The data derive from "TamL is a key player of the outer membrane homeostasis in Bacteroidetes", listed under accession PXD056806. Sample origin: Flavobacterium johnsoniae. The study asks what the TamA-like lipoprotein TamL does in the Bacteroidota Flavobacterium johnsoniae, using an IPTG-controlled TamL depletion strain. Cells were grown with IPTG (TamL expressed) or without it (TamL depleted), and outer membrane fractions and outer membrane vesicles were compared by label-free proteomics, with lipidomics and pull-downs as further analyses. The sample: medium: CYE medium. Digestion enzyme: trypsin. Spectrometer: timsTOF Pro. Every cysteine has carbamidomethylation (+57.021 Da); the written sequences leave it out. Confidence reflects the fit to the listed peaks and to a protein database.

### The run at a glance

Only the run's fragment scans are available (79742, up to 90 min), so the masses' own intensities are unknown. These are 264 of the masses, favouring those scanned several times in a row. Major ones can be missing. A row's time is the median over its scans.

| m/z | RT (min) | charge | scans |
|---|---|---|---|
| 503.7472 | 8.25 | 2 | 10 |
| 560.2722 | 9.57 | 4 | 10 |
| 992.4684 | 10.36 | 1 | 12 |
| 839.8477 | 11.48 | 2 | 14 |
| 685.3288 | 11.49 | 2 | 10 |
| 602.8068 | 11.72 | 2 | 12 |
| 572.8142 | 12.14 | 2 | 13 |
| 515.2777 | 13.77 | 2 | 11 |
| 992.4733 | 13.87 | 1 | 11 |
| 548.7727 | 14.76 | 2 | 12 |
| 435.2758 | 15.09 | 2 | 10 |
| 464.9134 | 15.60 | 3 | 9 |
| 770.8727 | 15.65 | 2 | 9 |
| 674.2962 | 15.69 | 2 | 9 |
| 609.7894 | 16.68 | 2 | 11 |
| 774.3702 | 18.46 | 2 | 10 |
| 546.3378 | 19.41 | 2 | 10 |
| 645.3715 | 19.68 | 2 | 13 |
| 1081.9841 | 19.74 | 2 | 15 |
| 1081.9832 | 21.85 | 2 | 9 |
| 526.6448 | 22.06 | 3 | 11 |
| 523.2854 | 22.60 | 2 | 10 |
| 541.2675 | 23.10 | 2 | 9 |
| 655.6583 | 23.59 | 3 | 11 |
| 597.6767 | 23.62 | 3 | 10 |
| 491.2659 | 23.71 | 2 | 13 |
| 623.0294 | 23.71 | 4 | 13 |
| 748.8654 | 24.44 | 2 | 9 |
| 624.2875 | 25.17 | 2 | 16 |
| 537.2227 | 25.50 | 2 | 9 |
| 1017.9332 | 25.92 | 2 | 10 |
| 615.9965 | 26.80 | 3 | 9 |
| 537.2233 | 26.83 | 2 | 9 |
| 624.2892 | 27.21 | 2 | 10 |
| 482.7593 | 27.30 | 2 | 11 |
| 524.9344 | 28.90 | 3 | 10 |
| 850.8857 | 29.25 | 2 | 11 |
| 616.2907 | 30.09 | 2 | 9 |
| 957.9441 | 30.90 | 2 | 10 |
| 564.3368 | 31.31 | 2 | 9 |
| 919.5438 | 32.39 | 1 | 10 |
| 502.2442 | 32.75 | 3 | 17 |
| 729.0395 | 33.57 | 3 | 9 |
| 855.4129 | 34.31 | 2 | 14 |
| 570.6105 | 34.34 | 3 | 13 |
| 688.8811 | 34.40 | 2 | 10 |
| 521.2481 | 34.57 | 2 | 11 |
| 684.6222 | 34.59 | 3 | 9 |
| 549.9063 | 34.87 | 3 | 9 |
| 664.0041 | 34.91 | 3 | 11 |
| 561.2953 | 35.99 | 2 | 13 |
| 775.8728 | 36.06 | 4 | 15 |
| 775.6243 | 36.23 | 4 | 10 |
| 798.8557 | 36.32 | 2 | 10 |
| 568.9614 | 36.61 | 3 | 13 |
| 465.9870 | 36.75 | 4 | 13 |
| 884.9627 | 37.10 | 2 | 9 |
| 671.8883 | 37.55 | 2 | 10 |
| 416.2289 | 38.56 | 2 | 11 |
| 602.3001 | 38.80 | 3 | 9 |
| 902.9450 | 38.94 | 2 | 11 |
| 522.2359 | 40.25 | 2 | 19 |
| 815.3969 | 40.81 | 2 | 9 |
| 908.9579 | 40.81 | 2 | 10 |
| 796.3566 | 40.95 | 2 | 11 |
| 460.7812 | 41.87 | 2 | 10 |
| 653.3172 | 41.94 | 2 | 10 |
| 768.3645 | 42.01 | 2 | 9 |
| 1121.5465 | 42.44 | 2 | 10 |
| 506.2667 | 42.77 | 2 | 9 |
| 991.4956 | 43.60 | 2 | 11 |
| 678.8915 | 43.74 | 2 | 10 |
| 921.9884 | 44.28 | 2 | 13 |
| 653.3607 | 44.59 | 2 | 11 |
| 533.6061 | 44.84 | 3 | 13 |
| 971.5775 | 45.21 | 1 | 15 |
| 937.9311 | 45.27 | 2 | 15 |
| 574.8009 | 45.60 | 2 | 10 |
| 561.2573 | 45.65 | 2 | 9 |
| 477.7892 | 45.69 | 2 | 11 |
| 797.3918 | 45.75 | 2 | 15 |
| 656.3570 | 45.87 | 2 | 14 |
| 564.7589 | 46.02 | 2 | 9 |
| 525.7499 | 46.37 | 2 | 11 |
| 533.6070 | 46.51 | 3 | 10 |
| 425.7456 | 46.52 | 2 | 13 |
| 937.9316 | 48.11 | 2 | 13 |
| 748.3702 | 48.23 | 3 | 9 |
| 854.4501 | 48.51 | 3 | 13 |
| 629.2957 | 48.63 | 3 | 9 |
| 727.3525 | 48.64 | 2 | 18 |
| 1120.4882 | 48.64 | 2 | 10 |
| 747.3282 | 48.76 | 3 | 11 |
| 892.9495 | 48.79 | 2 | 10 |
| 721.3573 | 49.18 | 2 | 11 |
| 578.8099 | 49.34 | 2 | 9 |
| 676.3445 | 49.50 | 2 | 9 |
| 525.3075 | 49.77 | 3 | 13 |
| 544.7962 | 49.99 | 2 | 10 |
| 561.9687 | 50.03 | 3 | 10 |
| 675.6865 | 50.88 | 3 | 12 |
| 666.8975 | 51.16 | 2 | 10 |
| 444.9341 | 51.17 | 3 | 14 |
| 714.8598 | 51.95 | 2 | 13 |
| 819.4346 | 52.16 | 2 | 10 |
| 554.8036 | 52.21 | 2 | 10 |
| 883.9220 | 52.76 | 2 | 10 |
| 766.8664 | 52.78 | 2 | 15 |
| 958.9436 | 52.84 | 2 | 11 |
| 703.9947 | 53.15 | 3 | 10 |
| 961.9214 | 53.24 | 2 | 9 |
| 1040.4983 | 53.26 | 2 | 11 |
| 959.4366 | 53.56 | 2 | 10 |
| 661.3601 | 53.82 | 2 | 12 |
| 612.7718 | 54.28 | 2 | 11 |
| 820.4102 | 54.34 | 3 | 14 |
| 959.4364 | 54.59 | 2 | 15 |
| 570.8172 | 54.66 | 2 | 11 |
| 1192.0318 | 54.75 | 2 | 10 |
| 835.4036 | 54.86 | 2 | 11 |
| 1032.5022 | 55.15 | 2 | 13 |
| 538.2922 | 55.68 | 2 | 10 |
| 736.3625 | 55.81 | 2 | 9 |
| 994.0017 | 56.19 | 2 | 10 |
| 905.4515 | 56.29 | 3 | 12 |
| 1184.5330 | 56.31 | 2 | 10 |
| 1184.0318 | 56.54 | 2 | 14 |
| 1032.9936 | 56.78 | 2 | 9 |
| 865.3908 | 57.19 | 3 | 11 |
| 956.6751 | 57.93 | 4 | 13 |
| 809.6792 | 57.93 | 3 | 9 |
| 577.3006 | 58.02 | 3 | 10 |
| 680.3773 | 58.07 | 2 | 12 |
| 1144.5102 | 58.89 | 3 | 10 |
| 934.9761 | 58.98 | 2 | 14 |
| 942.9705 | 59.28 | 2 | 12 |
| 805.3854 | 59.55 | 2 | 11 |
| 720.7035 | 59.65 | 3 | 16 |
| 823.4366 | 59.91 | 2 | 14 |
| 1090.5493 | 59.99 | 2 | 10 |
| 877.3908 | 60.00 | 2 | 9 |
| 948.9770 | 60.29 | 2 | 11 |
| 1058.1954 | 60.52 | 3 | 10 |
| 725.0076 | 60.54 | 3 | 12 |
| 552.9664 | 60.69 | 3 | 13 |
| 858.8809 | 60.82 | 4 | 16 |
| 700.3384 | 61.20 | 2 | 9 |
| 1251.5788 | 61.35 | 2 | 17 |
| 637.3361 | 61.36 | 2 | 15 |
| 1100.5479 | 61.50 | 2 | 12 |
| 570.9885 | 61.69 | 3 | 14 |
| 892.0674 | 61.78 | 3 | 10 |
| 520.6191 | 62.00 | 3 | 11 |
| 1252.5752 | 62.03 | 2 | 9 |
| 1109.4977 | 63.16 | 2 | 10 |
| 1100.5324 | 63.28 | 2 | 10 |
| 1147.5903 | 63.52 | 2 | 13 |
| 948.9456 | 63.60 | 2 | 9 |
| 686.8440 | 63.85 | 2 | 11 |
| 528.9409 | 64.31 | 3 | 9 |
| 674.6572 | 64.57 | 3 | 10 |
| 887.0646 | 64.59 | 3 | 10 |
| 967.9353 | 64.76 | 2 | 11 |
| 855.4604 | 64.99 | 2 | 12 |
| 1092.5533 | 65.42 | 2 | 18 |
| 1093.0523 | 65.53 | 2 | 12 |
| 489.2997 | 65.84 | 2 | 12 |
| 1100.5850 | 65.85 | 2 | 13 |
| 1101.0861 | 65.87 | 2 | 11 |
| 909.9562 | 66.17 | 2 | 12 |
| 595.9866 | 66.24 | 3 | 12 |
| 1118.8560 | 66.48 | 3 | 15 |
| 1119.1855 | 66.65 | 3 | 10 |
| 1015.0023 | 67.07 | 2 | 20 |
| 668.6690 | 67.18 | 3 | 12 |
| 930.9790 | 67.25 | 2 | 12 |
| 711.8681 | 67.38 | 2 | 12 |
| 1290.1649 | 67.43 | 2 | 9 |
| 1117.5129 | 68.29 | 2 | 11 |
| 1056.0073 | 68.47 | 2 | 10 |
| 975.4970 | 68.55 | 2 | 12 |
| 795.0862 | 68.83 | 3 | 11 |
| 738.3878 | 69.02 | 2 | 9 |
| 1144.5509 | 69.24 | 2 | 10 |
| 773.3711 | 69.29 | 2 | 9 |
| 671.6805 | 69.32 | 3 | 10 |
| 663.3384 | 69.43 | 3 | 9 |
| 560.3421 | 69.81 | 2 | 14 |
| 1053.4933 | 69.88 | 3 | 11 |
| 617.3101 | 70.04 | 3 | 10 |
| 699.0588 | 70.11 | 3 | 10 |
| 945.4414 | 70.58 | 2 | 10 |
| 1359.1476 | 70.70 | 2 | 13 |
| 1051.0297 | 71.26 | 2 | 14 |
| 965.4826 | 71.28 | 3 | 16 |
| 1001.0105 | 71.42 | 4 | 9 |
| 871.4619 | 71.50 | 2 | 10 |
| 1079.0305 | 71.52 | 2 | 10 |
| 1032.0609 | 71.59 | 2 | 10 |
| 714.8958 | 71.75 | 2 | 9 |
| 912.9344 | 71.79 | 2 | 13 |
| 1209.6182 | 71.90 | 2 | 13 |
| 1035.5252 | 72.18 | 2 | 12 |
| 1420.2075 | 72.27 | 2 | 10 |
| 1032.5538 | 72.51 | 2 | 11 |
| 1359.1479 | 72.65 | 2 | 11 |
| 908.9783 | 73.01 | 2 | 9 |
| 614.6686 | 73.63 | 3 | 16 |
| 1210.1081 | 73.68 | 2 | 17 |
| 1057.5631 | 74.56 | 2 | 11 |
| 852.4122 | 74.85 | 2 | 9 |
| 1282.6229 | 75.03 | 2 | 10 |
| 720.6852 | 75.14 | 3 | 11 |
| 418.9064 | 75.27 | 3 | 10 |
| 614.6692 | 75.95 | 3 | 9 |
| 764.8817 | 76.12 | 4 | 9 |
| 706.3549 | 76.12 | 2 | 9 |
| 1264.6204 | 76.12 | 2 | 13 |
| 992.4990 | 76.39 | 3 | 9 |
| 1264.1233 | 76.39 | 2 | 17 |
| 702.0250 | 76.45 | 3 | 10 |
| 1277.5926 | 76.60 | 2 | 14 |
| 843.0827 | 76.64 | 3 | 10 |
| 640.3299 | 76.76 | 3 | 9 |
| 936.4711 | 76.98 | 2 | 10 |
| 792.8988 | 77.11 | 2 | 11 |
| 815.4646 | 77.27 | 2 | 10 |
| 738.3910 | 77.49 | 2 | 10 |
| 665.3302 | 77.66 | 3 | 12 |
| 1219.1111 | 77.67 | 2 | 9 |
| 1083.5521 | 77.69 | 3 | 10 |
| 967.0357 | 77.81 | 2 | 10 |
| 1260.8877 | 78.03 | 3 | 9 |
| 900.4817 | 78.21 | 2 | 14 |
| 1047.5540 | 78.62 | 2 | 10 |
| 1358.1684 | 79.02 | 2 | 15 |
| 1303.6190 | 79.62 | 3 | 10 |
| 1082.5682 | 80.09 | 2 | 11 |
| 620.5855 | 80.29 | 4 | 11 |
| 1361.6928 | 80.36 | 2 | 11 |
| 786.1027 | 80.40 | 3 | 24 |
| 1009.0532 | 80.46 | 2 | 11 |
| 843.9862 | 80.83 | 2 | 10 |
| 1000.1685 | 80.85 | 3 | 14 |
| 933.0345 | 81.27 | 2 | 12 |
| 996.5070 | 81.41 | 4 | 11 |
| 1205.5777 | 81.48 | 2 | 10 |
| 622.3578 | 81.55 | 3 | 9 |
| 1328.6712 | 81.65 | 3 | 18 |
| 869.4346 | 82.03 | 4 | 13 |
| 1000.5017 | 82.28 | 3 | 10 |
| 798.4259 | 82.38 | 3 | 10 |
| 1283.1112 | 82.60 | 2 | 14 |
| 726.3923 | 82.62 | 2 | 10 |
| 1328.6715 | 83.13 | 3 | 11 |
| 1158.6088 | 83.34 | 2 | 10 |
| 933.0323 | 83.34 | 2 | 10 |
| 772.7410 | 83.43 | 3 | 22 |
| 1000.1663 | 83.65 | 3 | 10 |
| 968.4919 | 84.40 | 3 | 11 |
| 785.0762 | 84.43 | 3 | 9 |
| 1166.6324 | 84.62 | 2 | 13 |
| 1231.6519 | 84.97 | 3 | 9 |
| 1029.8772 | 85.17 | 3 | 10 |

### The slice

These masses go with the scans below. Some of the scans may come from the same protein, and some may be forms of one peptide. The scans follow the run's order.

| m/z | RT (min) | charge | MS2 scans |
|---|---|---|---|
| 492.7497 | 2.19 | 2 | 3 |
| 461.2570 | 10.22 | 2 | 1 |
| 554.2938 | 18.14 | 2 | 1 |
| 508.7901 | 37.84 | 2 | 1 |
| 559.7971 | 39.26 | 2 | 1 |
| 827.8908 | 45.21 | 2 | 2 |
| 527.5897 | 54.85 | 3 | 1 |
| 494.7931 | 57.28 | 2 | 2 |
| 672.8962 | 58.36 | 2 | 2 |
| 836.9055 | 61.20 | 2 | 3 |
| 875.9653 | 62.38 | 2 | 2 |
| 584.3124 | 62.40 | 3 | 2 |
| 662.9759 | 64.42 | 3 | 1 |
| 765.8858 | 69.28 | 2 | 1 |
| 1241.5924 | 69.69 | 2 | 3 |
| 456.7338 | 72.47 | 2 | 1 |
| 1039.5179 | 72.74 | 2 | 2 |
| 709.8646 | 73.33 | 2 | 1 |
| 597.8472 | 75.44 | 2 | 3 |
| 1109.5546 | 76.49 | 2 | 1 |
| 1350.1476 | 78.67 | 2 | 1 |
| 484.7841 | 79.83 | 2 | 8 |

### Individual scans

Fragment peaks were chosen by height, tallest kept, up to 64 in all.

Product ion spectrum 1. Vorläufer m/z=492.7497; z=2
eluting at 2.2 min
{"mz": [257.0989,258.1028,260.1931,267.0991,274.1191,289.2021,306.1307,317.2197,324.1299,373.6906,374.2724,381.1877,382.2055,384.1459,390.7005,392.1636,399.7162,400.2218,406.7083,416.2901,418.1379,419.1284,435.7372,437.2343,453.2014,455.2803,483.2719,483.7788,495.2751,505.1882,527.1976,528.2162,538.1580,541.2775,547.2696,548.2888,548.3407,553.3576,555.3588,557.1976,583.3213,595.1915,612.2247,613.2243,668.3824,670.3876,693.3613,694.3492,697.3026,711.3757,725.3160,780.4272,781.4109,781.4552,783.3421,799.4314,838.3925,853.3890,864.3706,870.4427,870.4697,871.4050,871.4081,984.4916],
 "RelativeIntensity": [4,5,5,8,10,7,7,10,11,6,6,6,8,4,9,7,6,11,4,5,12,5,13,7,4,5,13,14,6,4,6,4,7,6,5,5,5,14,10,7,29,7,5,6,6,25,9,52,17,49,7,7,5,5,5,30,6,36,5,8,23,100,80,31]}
First choice: ICQEHGIK
Estimated probability: 99%
Source protein: Biotin carboxylase (SAMN05444388_111143, A0A1M5TIG9)
Matched peaks: {"260.1931": "y(2)", "274.1191": "b(2)", "317.2197": "y(3)", "324.1299": "internal EHG", "418.1379": "internal CQE", "583.3213": "y(5)", "693.3613": "y(6)-H2O", "694.3492": "y(6)-NH3", "711.3757": "y(6)", "725.3160": "b(6)", "838.3925": "b(7)", "853.3890": "y(7)-H2O", "871.4081": "y(7)", "984.4916": "precursor"}

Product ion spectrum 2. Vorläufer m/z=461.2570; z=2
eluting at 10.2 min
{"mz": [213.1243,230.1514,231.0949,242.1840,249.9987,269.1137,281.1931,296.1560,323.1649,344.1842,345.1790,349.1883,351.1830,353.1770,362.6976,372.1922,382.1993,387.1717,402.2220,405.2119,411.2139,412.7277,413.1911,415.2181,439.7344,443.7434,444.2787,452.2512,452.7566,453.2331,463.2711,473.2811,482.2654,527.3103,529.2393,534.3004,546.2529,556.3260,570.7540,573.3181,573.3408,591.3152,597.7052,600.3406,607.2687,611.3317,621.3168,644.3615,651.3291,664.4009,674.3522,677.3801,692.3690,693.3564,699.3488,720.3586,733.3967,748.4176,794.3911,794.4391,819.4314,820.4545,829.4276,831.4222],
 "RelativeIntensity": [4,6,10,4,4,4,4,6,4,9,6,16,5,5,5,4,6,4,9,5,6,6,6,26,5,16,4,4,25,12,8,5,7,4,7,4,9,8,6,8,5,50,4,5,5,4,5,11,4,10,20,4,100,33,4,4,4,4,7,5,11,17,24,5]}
First choice: TKTEIAMK
Estimated probability: 99%
Source protein: Acetate--CoA ligase (Fjoh_2859, A5FFY2)
Matched peaks: {"213.1243": "b(2)-NH3", "230.1514": "b(2)", "349.1883": "y(3)", "402.2220": "y(7)-NH3++", "415.2181": "internal TEIA", "452.2512": "precursor-H2O++", "573.3181": "b(5)", "591.3152": "y(5)", "644.3615": "b(6)", "674.3522": "y(6)-H2O", "692.3690": "y(6)", "820.4545": "y(7)"}

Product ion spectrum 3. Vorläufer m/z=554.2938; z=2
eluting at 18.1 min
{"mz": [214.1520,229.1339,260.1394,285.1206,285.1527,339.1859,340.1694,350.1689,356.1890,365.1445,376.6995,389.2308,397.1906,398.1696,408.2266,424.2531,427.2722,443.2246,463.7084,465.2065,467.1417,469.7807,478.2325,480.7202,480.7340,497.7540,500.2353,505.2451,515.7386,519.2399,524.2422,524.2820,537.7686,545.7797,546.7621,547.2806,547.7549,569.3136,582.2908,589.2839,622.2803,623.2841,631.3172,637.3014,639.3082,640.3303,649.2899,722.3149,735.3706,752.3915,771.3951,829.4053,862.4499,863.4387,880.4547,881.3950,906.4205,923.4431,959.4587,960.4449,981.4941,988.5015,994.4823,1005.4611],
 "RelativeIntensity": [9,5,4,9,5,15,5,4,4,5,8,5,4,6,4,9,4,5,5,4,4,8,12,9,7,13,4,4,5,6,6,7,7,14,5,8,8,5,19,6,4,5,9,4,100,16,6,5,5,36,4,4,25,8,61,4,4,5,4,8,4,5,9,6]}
First choice: LNQLGSQGYK
Estimated probability: 99%
Source protein: SusC-like TonB-dependent receptor (Fjoh_2008, A5FIC5)
Matched peaks: {"350.1689": "y(3)-NH3", "356.1890": "b(3)", "376.6995": "y(7)++", "478.2325": "y(4)-NH3", "497.7540": "y(9)++", "545.7797": "precursor-NH3++", "582.2908": "y(5)", "622.2803": "y(6)-NH3", "639.3082": "y(6)", "735.3706": "y(7)-NH3", "752.3915": "y(7)", "862.4499": "y(8)-H2O", "863.4387": "y(8)-NH3", "880.4547": "y(8)", "994.4823": "y(9)"}

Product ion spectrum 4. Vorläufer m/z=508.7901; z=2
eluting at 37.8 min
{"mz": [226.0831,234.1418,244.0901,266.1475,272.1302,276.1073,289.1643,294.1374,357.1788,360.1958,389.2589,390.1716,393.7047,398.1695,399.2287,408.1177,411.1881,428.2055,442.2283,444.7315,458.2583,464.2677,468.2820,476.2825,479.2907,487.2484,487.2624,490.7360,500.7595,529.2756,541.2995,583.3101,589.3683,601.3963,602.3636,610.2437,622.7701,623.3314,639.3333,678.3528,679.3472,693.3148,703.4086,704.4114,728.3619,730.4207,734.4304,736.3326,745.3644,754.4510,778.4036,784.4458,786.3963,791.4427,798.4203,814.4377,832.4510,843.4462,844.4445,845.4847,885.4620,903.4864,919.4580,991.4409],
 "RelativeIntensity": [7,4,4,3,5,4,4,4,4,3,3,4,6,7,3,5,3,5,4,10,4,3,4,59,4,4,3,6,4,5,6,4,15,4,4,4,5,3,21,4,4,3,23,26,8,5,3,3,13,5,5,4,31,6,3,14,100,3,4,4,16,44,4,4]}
First choice: LAENLSITR
Estimated probability: 99%
Source protein: XRE family transcriptional regulator (BKM63_10985, A0A1J7C9A1)
Matched peaks: {"226.0831": "internal EN-H2O", "244.0901": "internal EN", "357.1788": "internal ENL", "411.1881": "b(4)-NH3", "476.2825": "y(4)", "541.2995": "b(5)", "589.3683": "y(5)", "703.4086": "y(6)", "814.4377": "y(7)-H2O", "832.4510": "y(7)", "903.4864": "y(8)"}

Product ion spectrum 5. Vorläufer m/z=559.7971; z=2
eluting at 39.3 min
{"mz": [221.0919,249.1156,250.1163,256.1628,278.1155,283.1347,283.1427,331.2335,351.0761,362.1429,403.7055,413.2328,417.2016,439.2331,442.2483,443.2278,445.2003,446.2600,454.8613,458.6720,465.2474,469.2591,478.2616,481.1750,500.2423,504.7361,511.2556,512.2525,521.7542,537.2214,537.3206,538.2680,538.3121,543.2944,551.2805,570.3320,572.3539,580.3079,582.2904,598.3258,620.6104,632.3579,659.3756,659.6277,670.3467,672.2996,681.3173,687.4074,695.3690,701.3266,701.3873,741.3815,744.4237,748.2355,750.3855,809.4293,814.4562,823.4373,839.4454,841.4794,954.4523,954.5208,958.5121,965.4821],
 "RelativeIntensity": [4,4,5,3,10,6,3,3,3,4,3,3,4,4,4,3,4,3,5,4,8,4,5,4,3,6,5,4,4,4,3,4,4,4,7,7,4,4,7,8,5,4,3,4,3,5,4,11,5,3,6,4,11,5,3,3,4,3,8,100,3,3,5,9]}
First choice: YNPGQLDAIK
Estimated probability: 70%
Alternatives: YNPGQIDAIK (confidence 25%)
Source protein: SusC-like TonB-dependent receptor (Fjoh_2008, A5FIC5)
Matched peaks under the best match: {"250.1163": "a(2)", "278.1155": "b(2)", "331.2335": "y(3)", "446.2600": "y(4)", "469.2591": "y(9)-H2O++", "478.2616": "y(9)++", "551.2805": "precursor-NH3++", "582.2904": "internal PGQLDA", "687.4074": "y(6)", "744.4237": "y(7)", "841.4794": "y(8)", "954.4523": "b(9)-H2O"}

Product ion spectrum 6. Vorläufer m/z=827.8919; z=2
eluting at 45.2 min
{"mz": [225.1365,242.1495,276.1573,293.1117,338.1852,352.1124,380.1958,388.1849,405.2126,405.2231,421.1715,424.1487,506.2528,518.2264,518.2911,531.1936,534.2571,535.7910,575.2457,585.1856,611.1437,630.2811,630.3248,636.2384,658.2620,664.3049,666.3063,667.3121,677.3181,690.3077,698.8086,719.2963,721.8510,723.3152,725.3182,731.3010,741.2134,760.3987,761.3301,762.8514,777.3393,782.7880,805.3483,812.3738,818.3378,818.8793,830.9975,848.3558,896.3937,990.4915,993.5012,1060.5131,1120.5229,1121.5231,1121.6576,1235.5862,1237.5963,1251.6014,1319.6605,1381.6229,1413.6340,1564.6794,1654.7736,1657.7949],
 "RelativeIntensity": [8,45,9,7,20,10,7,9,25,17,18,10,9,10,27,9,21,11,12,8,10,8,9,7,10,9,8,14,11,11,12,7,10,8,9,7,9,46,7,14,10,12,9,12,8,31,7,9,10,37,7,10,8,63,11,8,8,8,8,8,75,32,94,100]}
First choice: IQYEMTENQLETR
Estimated probability: 99%
Source protein: ABC-type multidrug transport system, ATPase and permease component (SAMN05444388_105151, A0A1M5NWF7)
Matched peaks: {"242.1495": "b(2)", "388.1849": "b(3)-NH3", "405.2126": "b(3)", "421.1715": "internal QYE", "518.2911": "y(4)", "534.2571": "b(4)", "698.8086": "y(11)-NH3++", "760.3987": "y(6)", "818.8793": "precursor-H2O++", "990.4915": "y(8)", "1121.5231": "y(9)", "1413.6340": "y(11)", "1654.7736": "precursor"}

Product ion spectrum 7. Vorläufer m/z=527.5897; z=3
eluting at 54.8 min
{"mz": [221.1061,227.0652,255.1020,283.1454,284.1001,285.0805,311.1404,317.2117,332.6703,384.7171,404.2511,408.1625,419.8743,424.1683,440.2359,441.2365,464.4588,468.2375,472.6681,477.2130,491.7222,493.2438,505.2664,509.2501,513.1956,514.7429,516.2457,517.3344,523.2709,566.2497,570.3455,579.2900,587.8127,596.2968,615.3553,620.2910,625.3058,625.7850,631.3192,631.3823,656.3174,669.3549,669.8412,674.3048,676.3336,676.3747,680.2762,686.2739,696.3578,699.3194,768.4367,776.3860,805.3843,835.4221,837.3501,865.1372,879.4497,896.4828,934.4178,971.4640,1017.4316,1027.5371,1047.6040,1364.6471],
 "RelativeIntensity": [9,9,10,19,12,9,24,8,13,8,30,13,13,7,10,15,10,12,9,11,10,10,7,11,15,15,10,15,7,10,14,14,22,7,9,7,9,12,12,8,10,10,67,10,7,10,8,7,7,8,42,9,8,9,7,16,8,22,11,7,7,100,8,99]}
First choice: DQYFMQHNLSLGK
Estimated probability: 70%
Alternatives: DQYFMQHNISLGK (confidence 25%)
Source protein: SusC-like TonB-dependent receptor (Fjoh_2008, A5FIC5)
Matched peaks under the best match: {"227.0652": "b(2)-NH3", "384.7171": "y(7)++", "404.2511": "y(4)", "440.2359": "y(8)-NH3++", "505.2664": "y(9)-H2O++", "517.3344": "y(5)", "579.2900": "y(10)-NH3++", "587.8127": "y(10)++", "631.3823": "y(6)", "768.4367": "y(7)", "896.4828": "y(8)", "1027.5371": "y(9)"}

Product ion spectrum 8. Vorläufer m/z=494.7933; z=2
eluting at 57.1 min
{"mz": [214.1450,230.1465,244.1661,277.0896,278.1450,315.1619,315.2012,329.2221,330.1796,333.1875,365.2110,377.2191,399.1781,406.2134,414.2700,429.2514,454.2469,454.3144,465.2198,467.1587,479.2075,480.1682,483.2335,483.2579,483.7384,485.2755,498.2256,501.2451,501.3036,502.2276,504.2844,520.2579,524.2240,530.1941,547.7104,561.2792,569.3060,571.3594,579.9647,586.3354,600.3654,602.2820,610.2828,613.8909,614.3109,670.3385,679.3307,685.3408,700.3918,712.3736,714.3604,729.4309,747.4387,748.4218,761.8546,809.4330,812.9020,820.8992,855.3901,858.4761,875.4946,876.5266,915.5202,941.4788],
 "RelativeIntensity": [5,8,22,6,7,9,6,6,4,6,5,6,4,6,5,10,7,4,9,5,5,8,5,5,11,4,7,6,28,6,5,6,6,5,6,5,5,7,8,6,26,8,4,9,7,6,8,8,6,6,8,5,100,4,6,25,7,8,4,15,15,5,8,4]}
First choice: IQFVSGLPK
Estimated probability: 99%
Source protein: Acetate--CoA ligase (Fjoh_2859, A5FFY2)
Matched peaks: {"244.1661": "y(2)", "414.2700": "y(4)", "429.2514": "y(8)-H2O++", "501.3036": "y(5)", "600.3654": "y(6)", "729.4309": "y(7)-H2O", "747.4387": "y(7)", "858.4761": "y(8)-NH3", "875.4946": "y(8)"}

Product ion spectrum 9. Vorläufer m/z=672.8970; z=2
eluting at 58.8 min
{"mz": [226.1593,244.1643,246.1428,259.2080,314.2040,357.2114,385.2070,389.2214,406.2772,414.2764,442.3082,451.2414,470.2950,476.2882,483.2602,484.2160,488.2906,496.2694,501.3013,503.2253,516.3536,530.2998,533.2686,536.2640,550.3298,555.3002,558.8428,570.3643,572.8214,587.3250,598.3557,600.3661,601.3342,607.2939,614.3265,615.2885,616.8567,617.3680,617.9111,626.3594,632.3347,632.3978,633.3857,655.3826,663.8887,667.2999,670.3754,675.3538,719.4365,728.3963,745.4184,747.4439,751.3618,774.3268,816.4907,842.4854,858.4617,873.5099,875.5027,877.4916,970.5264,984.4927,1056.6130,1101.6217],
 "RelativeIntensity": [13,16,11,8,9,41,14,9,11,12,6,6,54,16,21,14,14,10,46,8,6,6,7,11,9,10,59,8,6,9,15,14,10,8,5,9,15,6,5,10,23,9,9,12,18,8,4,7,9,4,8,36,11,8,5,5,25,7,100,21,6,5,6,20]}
Compared with scan 8, this peptide measures about 356.21 Da heavier. Shared peaks include that scan's y(2), y(4), y(5), y(6), y(7) and y(8).
First choice: LDKIQFVSGLPK
Estimated probability: 99%
Source protein: Acetate--CoA ligase (Fjoh_2859, A5FFY2)
Matched peaks: {"244.1643": "y(2)", "357.2114": "b(3)", "414.2764": "y(4)", "470.2950": "b(4)", "501.3013": "y(5)", "550.3298": "y(10)-NH3++", "558.8428": "y(10)++", "598.3557": "b(5)", "600.3661": "y(6)", "663.8887": "precursor-H2O++", "728.3963": "b(6)-NH3", "745.4184": "b(6)", "747.4439": "y(7)", "858.4617": "y(8)-NH3", "875.5027": "y(8)", "970.5264": "b(9)-H2O", "1101.6217": "b(10)"}

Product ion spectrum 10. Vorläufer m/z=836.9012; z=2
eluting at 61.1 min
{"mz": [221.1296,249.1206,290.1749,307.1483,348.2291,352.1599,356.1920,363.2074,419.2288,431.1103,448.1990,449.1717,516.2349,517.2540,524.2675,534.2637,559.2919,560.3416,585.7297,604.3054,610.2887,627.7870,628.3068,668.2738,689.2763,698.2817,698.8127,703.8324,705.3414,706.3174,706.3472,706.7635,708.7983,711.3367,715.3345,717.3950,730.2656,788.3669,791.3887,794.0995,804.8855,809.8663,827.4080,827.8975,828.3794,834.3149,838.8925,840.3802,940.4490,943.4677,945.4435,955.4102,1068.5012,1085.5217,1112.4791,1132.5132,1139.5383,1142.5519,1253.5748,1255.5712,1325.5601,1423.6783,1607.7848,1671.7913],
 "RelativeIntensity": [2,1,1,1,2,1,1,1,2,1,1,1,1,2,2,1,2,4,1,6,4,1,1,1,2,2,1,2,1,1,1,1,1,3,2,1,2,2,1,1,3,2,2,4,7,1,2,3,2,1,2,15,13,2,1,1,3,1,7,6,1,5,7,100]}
First choice: no reliable match
Part of the spectrum fits: TFGINALDETSGYQR [z=2] - b(4) 419.2288, b(6) 604.3054, b(7) 717.3950, y(7) 840.3802, y(8) 955.4102, y(9) 1068.5012, y(10) 1139.5383, y(11) 1253.5748, y(13) 1423.6783

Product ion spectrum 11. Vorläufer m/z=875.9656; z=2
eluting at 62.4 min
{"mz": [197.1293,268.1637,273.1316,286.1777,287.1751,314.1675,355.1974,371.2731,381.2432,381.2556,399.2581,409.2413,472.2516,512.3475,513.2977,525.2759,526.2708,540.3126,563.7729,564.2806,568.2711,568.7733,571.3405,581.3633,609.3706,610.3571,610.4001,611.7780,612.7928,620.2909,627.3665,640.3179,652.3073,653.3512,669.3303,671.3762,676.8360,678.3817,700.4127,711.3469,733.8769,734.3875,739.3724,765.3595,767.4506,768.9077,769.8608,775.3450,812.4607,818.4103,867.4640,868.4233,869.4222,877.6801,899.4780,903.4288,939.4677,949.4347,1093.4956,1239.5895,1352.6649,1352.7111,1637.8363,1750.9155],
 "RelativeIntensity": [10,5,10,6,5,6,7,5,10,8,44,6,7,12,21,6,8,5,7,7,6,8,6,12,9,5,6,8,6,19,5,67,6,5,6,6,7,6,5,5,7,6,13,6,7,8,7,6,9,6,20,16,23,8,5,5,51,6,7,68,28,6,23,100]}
First choice: ITAIINWAEVNNQHK
Estimated probability: 99%
Source protein: GTP cyclohydrolase (SAMN05444388_105167, A0A1M5NY42)
Matched peaks: {"197.1293": "b(2)-H2O", "268.1637": "b(3)-H2O", "286.1777": "b(3)", "381.2556": "b(4)-H2O", "399.2581": "b(4)", "512.3475": "b(5)", "526.2708": "y(4)", "609.3706": "b(6)-NH3", "611.7780": "y(10)-NH3++", "620.2909": "y(10)++", "640.3179": "y(5)", "676.8360": "y(11)++", "739.3724": "y(6)", "768.9077": "y(13)++", "812.4607": "b(7)", "867.4640": "precursor-NH3++", "868.4233": "y(7)", "939.4677": "y(8)", "1239.5895": "y(10)", "1352.6649": "y(11)", "1637.8363": "y(14)", "1750.9155": "precursor"}

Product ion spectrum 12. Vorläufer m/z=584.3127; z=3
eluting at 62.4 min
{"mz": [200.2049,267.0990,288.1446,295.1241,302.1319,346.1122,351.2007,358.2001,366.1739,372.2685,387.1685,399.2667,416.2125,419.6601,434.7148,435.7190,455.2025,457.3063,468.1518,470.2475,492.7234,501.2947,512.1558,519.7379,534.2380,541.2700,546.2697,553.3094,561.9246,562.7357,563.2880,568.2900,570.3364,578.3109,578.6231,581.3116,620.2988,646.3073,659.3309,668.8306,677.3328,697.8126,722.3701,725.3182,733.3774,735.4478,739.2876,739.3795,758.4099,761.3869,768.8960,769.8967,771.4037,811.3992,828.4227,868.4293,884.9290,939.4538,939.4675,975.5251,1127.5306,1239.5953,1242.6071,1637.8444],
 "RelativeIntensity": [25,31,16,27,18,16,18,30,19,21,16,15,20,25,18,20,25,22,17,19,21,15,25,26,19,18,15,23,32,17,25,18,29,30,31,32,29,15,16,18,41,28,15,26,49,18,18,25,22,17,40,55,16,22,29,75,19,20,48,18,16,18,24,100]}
Same neutral mass as scan 11, in a different charge state and at about the same time. Shared peaks include scan 11's b(4), y(6), y(7), y(8), y(10), y(10)++, y(13)++ and y(14).
First choice: ITAIINWAEVNNQHK
Estimated probability: 99%
Source protein: GTP cyclohydrolase (SAMN05444388_105167, A0A1M5NY42)
Matched peaks: {"387.1685": "internal WAE", "399.2667": "b(4)", "434.7148": "y(7)++", "578.3109": "precursor-H2O+++", "620.2988": "y(10)++", "722.3701": "y(6)-NH3", "733.3774": "y(12)++", "739.3795": "y(6)", "768.8960": "y(13)++", "868.4293": "y(7)", "939.4675": "y(8)", "1239.5953": "y(10)", "1637.8444": "y(14)"}

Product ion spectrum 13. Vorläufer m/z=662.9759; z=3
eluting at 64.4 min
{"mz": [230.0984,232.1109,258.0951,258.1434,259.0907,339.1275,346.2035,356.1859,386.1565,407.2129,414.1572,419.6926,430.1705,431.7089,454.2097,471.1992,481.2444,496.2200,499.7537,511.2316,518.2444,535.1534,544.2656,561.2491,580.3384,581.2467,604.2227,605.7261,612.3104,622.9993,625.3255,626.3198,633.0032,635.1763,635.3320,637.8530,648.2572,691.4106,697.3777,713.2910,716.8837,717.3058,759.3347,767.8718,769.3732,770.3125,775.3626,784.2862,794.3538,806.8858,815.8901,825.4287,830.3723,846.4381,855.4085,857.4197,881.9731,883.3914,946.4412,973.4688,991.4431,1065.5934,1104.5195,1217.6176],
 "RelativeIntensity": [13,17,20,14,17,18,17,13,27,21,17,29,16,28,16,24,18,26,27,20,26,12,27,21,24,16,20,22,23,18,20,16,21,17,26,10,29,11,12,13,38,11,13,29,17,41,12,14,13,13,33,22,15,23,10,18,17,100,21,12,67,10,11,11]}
First choice: PCVPGSDGLLESYEHAQK
Estimated probability: 99%
Source protein: Biotin carboxylase (SAMN05444388_111143, A0A1M5TIG9)
Matched peaks: {"230.0984": "a(2)", "258.0951": "b(2)", "258.1434": "y(2)-NH3", "346.2035": "y(3)", "414.1572": "internal PGSDG", "430.1705": "internal YEH", "431.7089": "y(7)++", "454.2097": "b(4)", "496.2200": "y(8)++", "511.2316": "b(5)", "544.2656": "y(9)-NH3++", "612.3104": "y(5)", "713.2910": "b(7)", "770.3125": "b(8)", "775.3626": "y(6)", "806.8858": "y(15)-H2O++", "815.8901": "y(15)++", "883.3914": "b(9)", "991.4431": "y(8)", "1104.5195": "y(9)", "1217.6176": "y(10)"}

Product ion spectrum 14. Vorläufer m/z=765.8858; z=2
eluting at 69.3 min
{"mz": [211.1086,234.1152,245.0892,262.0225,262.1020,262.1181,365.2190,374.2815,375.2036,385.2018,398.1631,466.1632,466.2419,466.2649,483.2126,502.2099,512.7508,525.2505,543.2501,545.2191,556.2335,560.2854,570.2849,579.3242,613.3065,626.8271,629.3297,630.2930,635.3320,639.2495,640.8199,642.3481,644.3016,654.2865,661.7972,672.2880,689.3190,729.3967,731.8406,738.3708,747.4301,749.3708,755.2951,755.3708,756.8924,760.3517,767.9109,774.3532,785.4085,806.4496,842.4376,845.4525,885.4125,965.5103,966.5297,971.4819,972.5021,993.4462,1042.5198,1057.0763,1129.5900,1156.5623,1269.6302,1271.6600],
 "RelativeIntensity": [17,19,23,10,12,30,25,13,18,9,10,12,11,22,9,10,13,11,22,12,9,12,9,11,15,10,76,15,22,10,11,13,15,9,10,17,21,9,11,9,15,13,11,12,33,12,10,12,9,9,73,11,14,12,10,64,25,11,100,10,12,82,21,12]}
First choice: FNLNAENVYTFAK
Estimated probability: 99%
Source protein: SusC-like TonB-dependent receptor (Fjoh_2008, A5FIC5)
Matched peaks: {"245.0892": "b(2)-NH3", "262.1181": "b(2)", "365.2190": "y(3)", "375.2036": "b(3)", "466.2649": "y(4)", "512.7508": "y(9)-H2O++", "543.2501": "b(5)-NH3", "560.2854": "b(5)", "629.3297": "y(5)", "635.3320": "y(11)++", "672.2880": "b(6)-NH3", "689.3190": "b(6)", "842.4376": "y(7)", "885.4125": "b(8)-NH3", "971.4819": "y(8)", "1042.5198": "y(9)", "1156.5623": "y(10)", "1269.6302": "y(11)"}

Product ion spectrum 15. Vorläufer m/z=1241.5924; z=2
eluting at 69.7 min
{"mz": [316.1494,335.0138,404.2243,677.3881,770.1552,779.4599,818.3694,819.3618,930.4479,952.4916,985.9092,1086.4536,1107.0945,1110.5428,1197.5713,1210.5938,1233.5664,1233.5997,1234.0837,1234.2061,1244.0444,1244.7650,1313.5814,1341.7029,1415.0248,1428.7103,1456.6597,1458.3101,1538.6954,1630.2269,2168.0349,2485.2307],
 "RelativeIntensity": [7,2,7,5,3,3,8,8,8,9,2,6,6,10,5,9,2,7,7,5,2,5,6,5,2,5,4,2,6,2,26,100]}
First choice: WQPYNQLVNNDGTNFVSTAASR
Estimated probability: 60%
Source protein: SusC-like TonB-dependent receptor (Fjoh_2008, A5FIC5), if the peptide is right
Matched peaks: {"404.2243": "y(4)", "930.4479": "b(7)", "952.4916": "y(9)", "1110.5428": "y(11)", "2168.0349": "y(20)"}

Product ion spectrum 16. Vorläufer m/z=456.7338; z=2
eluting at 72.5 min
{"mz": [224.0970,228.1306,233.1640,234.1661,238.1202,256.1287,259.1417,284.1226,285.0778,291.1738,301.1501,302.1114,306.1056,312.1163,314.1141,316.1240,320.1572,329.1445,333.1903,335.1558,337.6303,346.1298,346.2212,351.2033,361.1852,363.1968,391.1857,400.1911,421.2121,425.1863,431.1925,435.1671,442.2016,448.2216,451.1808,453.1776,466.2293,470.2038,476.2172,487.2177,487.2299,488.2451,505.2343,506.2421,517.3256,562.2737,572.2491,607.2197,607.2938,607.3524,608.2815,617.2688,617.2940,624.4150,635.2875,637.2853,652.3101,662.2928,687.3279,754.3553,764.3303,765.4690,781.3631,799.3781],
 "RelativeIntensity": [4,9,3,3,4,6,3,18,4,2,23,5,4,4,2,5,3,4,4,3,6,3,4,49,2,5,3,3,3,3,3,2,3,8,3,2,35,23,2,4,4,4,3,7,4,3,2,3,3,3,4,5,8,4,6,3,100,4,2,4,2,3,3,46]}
First choice: none found

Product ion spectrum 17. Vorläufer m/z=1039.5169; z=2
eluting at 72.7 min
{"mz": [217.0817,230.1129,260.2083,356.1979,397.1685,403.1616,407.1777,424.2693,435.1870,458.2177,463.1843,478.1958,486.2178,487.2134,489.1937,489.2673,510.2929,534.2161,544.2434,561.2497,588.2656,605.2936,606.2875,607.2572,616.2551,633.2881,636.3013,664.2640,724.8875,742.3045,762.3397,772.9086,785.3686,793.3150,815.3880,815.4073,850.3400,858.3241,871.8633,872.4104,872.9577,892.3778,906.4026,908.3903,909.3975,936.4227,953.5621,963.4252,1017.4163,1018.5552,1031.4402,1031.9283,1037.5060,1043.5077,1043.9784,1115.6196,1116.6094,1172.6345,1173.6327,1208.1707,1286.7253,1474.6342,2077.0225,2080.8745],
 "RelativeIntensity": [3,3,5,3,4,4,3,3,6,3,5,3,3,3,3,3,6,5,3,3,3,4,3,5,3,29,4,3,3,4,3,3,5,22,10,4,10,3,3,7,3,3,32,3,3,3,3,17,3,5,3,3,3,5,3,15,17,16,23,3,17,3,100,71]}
First choice: FADEAVCIGPPPSNLSYLK
Estimated probability: 99%
Source protein: Biotin carboxylase (SAMN05444388_111143, A0A1M5TIG9)
Matched peaks: {"435.1870": "a(4)", "463.1843": "b(4)", "510.2929": "y(4)", "534.2161": "b(5)", "605.2936": "a(6)", "633.2881": "b(6)", "772.9086": "y(14)++", "793.3150": "b(7)", "872.9577": "y(16)++", "906.4026": "b(8)", "963.4252": "b(9)", "1018.5552": "y(9)", "1115.6196": "y(10)", "1172.6345": "y(11)"}

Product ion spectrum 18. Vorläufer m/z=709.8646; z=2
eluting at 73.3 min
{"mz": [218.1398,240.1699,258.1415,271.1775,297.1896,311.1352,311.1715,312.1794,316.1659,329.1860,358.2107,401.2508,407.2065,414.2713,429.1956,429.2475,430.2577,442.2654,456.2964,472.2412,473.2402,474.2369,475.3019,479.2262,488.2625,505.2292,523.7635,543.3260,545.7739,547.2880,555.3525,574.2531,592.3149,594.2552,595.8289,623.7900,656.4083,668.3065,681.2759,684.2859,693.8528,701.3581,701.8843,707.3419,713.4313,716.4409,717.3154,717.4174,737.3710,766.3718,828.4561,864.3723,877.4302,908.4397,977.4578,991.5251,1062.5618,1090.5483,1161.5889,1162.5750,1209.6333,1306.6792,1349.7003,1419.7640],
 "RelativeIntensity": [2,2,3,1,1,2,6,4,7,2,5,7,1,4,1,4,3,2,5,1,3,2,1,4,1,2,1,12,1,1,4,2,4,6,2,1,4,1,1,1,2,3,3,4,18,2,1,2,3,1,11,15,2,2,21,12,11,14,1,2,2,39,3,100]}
First choice: GVTAIIFDEYYK
Estimated probability: 99%
Source protein: GTP cyclohydrolase (SAMN05444388_105167, A0A1M5NY42)
Matched peaks: {"258.1415": "b(3)", "311.1715": "b(4)-H2O", "329.1860": "b(4)", "414.2713": "a(5)", "442.2654": "b(5)", "473.2402": "y(3)", "545.7739": "y(8)++", "555.3525": "b(6)", "701.3581": "precursor-NH3++", "717.3154": "y(5)", "864.3723": "y(6)", "977.4578": "y(7)", "1090.5483": "y(8)", "1161.5889": "y(9)"}
Probable second peptide in the scan: LPFAYDGLSPALR [z=2] - b(3) 358.2107, b(4) 429.2475, y(4) 456.2964, y(5) 543.3260, b(5) 592.3149, y(6) 656.4083, b(6) 707.3419, y(7) 713.4313, y(8) 828.4561, y(9) 991.5251, y(10) 1062.5618, y(11) 1209.6333, y(12) 1306.6792

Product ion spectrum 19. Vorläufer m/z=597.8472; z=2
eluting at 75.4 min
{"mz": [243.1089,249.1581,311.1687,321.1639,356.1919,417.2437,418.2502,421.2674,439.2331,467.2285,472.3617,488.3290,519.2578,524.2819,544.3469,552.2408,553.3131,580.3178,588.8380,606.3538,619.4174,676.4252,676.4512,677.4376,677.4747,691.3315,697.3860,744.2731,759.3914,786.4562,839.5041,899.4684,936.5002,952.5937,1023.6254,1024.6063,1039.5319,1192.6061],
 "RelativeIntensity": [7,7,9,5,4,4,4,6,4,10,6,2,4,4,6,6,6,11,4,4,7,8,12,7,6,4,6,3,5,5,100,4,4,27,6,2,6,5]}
First choice: GNALYGFVILK
Estimated probability: 99%
Source protein: Acetate--CoA ligase (Fjoh_2859, A5FFY2)
Matched peaks: {"243.1089": "b(3)", "356.1919": "b(4)", "467.2285": "internal YGFV", "519.2578": "b(5)", "588.8380": "precursor-H2O++", "619.4174": "y(5)", "839.5041": "y(7)", "952.5937": "y(8)", "1023.6254": "y(9)"}

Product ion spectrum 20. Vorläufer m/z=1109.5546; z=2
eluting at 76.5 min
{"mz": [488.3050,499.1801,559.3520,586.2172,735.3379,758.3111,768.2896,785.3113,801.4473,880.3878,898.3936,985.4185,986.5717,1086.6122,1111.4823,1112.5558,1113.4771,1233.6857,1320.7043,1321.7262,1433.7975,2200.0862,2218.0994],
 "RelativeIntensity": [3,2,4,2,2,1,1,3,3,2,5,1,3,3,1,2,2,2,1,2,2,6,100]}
First choice: YGYDSQALSFTAINQADLLK
Estimated probability: 90%
Source protein: SusC-like TonB-dependent receptor (Fjoh_2008, A5FIC5)
Matched peaks: {"488.3050": "y(4)", "499.1801": "b(4)", "559.3520": "y(5)", "586.2172": "b(5)", "768.2896": "b(7)-NH3", "785.3113": "b(7)", "801.4473": "y(7)", "880.3878": "b(8)-H2O", "898.3936": "b(8)", "985.4185": "b(9)", "1086.6122": "y(10)", "1233.6857": "y(11)", "1320.7043": "y(12)", "1433.7975": "y(13)", "2218.0994": "precursor"}

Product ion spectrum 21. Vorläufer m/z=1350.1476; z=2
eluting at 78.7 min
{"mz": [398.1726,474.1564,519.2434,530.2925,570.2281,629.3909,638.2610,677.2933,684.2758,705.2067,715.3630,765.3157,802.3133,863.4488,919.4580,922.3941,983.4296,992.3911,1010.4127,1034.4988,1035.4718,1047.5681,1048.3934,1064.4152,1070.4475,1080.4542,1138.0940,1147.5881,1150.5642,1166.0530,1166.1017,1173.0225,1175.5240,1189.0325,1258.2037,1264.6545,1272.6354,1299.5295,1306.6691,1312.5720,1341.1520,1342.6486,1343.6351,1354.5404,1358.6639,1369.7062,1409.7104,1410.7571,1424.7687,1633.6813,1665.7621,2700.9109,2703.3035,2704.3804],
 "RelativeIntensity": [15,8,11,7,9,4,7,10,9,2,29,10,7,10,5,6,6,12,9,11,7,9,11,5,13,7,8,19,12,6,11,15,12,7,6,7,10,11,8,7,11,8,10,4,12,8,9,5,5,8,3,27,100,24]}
First choice: GTTSMNTNAMAPLYVIDGFPVENTR
Estimated probability: 90%
Source protein: SusC-like TonB-dependent receptor (Fjoh_2008, A5FIC5)
Matched peaks: {"519.2434": "y(4)", "715.3630": "y(6)", "919.4580": "y(8)", "992.3911": "b(10)-NH3", "1034.4988": "y(9)", "1080.4542": "b(11)", "1147.5881": "y(10)", "1341.1520": "precursor-H2O++", "1409.7104": "y(12)"}

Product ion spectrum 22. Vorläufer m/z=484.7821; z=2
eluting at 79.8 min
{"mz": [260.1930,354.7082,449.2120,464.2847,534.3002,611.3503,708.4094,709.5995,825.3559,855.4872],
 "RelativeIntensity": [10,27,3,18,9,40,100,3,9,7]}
First choice: LFPFGFLK
Estimated probability: 99%
Source protein: GTP cyclohydrolase (SAMN05444388_105167, A0A1M5NY42)
Matched peaks: {"260.1930": "y(2)", "354.7082": "y(6)++", "464.2847": "y(4)", "611.3503": "y(5)", "708.4094": "y(6)", "855.4872": "y(7)"}

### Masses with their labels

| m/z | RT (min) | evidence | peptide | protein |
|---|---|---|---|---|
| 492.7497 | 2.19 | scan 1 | ICQEHGIK | Biotin carboxylase (A0A1M5TIG9) |
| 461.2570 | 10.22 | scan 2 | TKTEIAMK | Acetate--CoA ligase (A5FFY2) |
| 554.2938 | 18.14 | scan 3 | LNQLGSQGYK | SusC-like TonB-dependent receptor (A5FIC5) |
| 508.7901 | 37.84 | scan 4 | LAENLSITR | XRE family transcriptional regulator (A0A1J7C9A1) |
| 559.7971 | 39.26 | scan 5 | YNPGQLDAIK (I or L uncertain) | SusC-like TonB-dependent receptor (A5FIC5) |
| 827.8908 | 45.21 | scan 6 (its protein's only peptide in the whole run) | IQYEMTENQLETR | ABC-type multidrug transport system, ATPase and permease component (A0A1M5NWF7) (rests on one peptide) |
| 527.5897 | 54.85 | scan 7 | DQYFMQHNLSLGK (I or L uncertain) | SusC-like TonB-dependent receptor (A5FIC5) |
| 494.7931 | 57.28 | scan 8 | IQFVSGLPK | Acetate--CoA ligase (A5FFY2) |
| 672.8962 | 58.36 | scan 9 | LDKIQFVSGLPK | Acetate--CoA ligase (A5FFY2) |
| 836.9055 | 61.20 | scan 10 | no label | - |
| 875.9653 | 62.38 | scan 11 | ITAIINWAEVNNQHK | GTP cyclohydrolase (A0A1M5NY42) |
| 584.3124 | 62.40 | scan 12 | ITAIINWAEVNNQHK | GTP cyclohydrolase (A0A1M5NY42) |
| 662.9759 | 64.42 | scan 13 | PCVPGSDGLLESYEHAQK | Biotin carboxylase (A0A1M5TIG9) |
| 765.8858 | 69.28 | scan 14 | FNLNAENVYTFAK | SusC-like TonB-dependent receptor (A5FIC5) |
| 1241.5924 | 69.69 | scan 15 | WQPYNQLVNNDGTNFVSTAASR (uncertain) | SusC-like TonB-dependent receptor (A5FIC5), if the peptide is right |
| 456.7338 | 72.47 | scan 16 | no label | - |
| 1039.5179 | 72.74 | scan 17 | FADEAVCIGPPPSNLSYLK | Biotin carboxylase (A0A1M5TIG9) |
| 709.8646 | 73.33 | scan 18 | GVTAIIFDEYYK | GTP cyclohydrolase (A0A1M5NY42) |
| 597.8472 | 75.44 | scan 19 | GNALYGFVILK | Acetate--CoA ligase (A5FFY2) |
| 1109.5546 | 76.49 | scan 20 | YGYDSQALSFTAINQADLLK | SusC-like TonB-dependent receptor (A5FIC5) |
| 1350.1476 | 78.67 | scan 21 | GTTSMNTNAMAPLYVIDGFPVENTR | SusC-like TonB-dependent receptor (A5FIC5) |
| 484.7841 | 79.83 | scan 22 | LFPFGFLK | GTP cyclohydrolase (A0A1M5NY42) |

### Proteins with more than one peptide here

- Scans 1, 13 and 17: 3 peptides of Biotin carboxylase (SAMN05444388_111143, A0A1M5TIG9). These scans cover residues 44-62, 94-101 and 129-146 of its 448 residues.
- Scans 2, 8, 9 and 19: 4 peptides of Acetate--CoA ligase (Fjoh_2859, A5FFY2). These scans cover residues 209-216, 543-553 and 582-593 of its 636 residues.
- Scans 3, 5, 7, 14, 20 and 21: 6 peptides of SusC-like TonB-dependent receptor (Fjoh_2008, A5FIC5). These scans cover residues 270-294, 432-441, 453-465, 713-732, 1014-1023 and 1162-1174 of its 1198 residues. Scan 15 may belong here too.
- Scans 11, 12, 18 and 22: 3 peptides of GTP cyclohydrolase (SAMN05444388_105167, A0A1M5NY42). These scans cover residues 70-84, 284-291 and 317-328 of its 372 residues.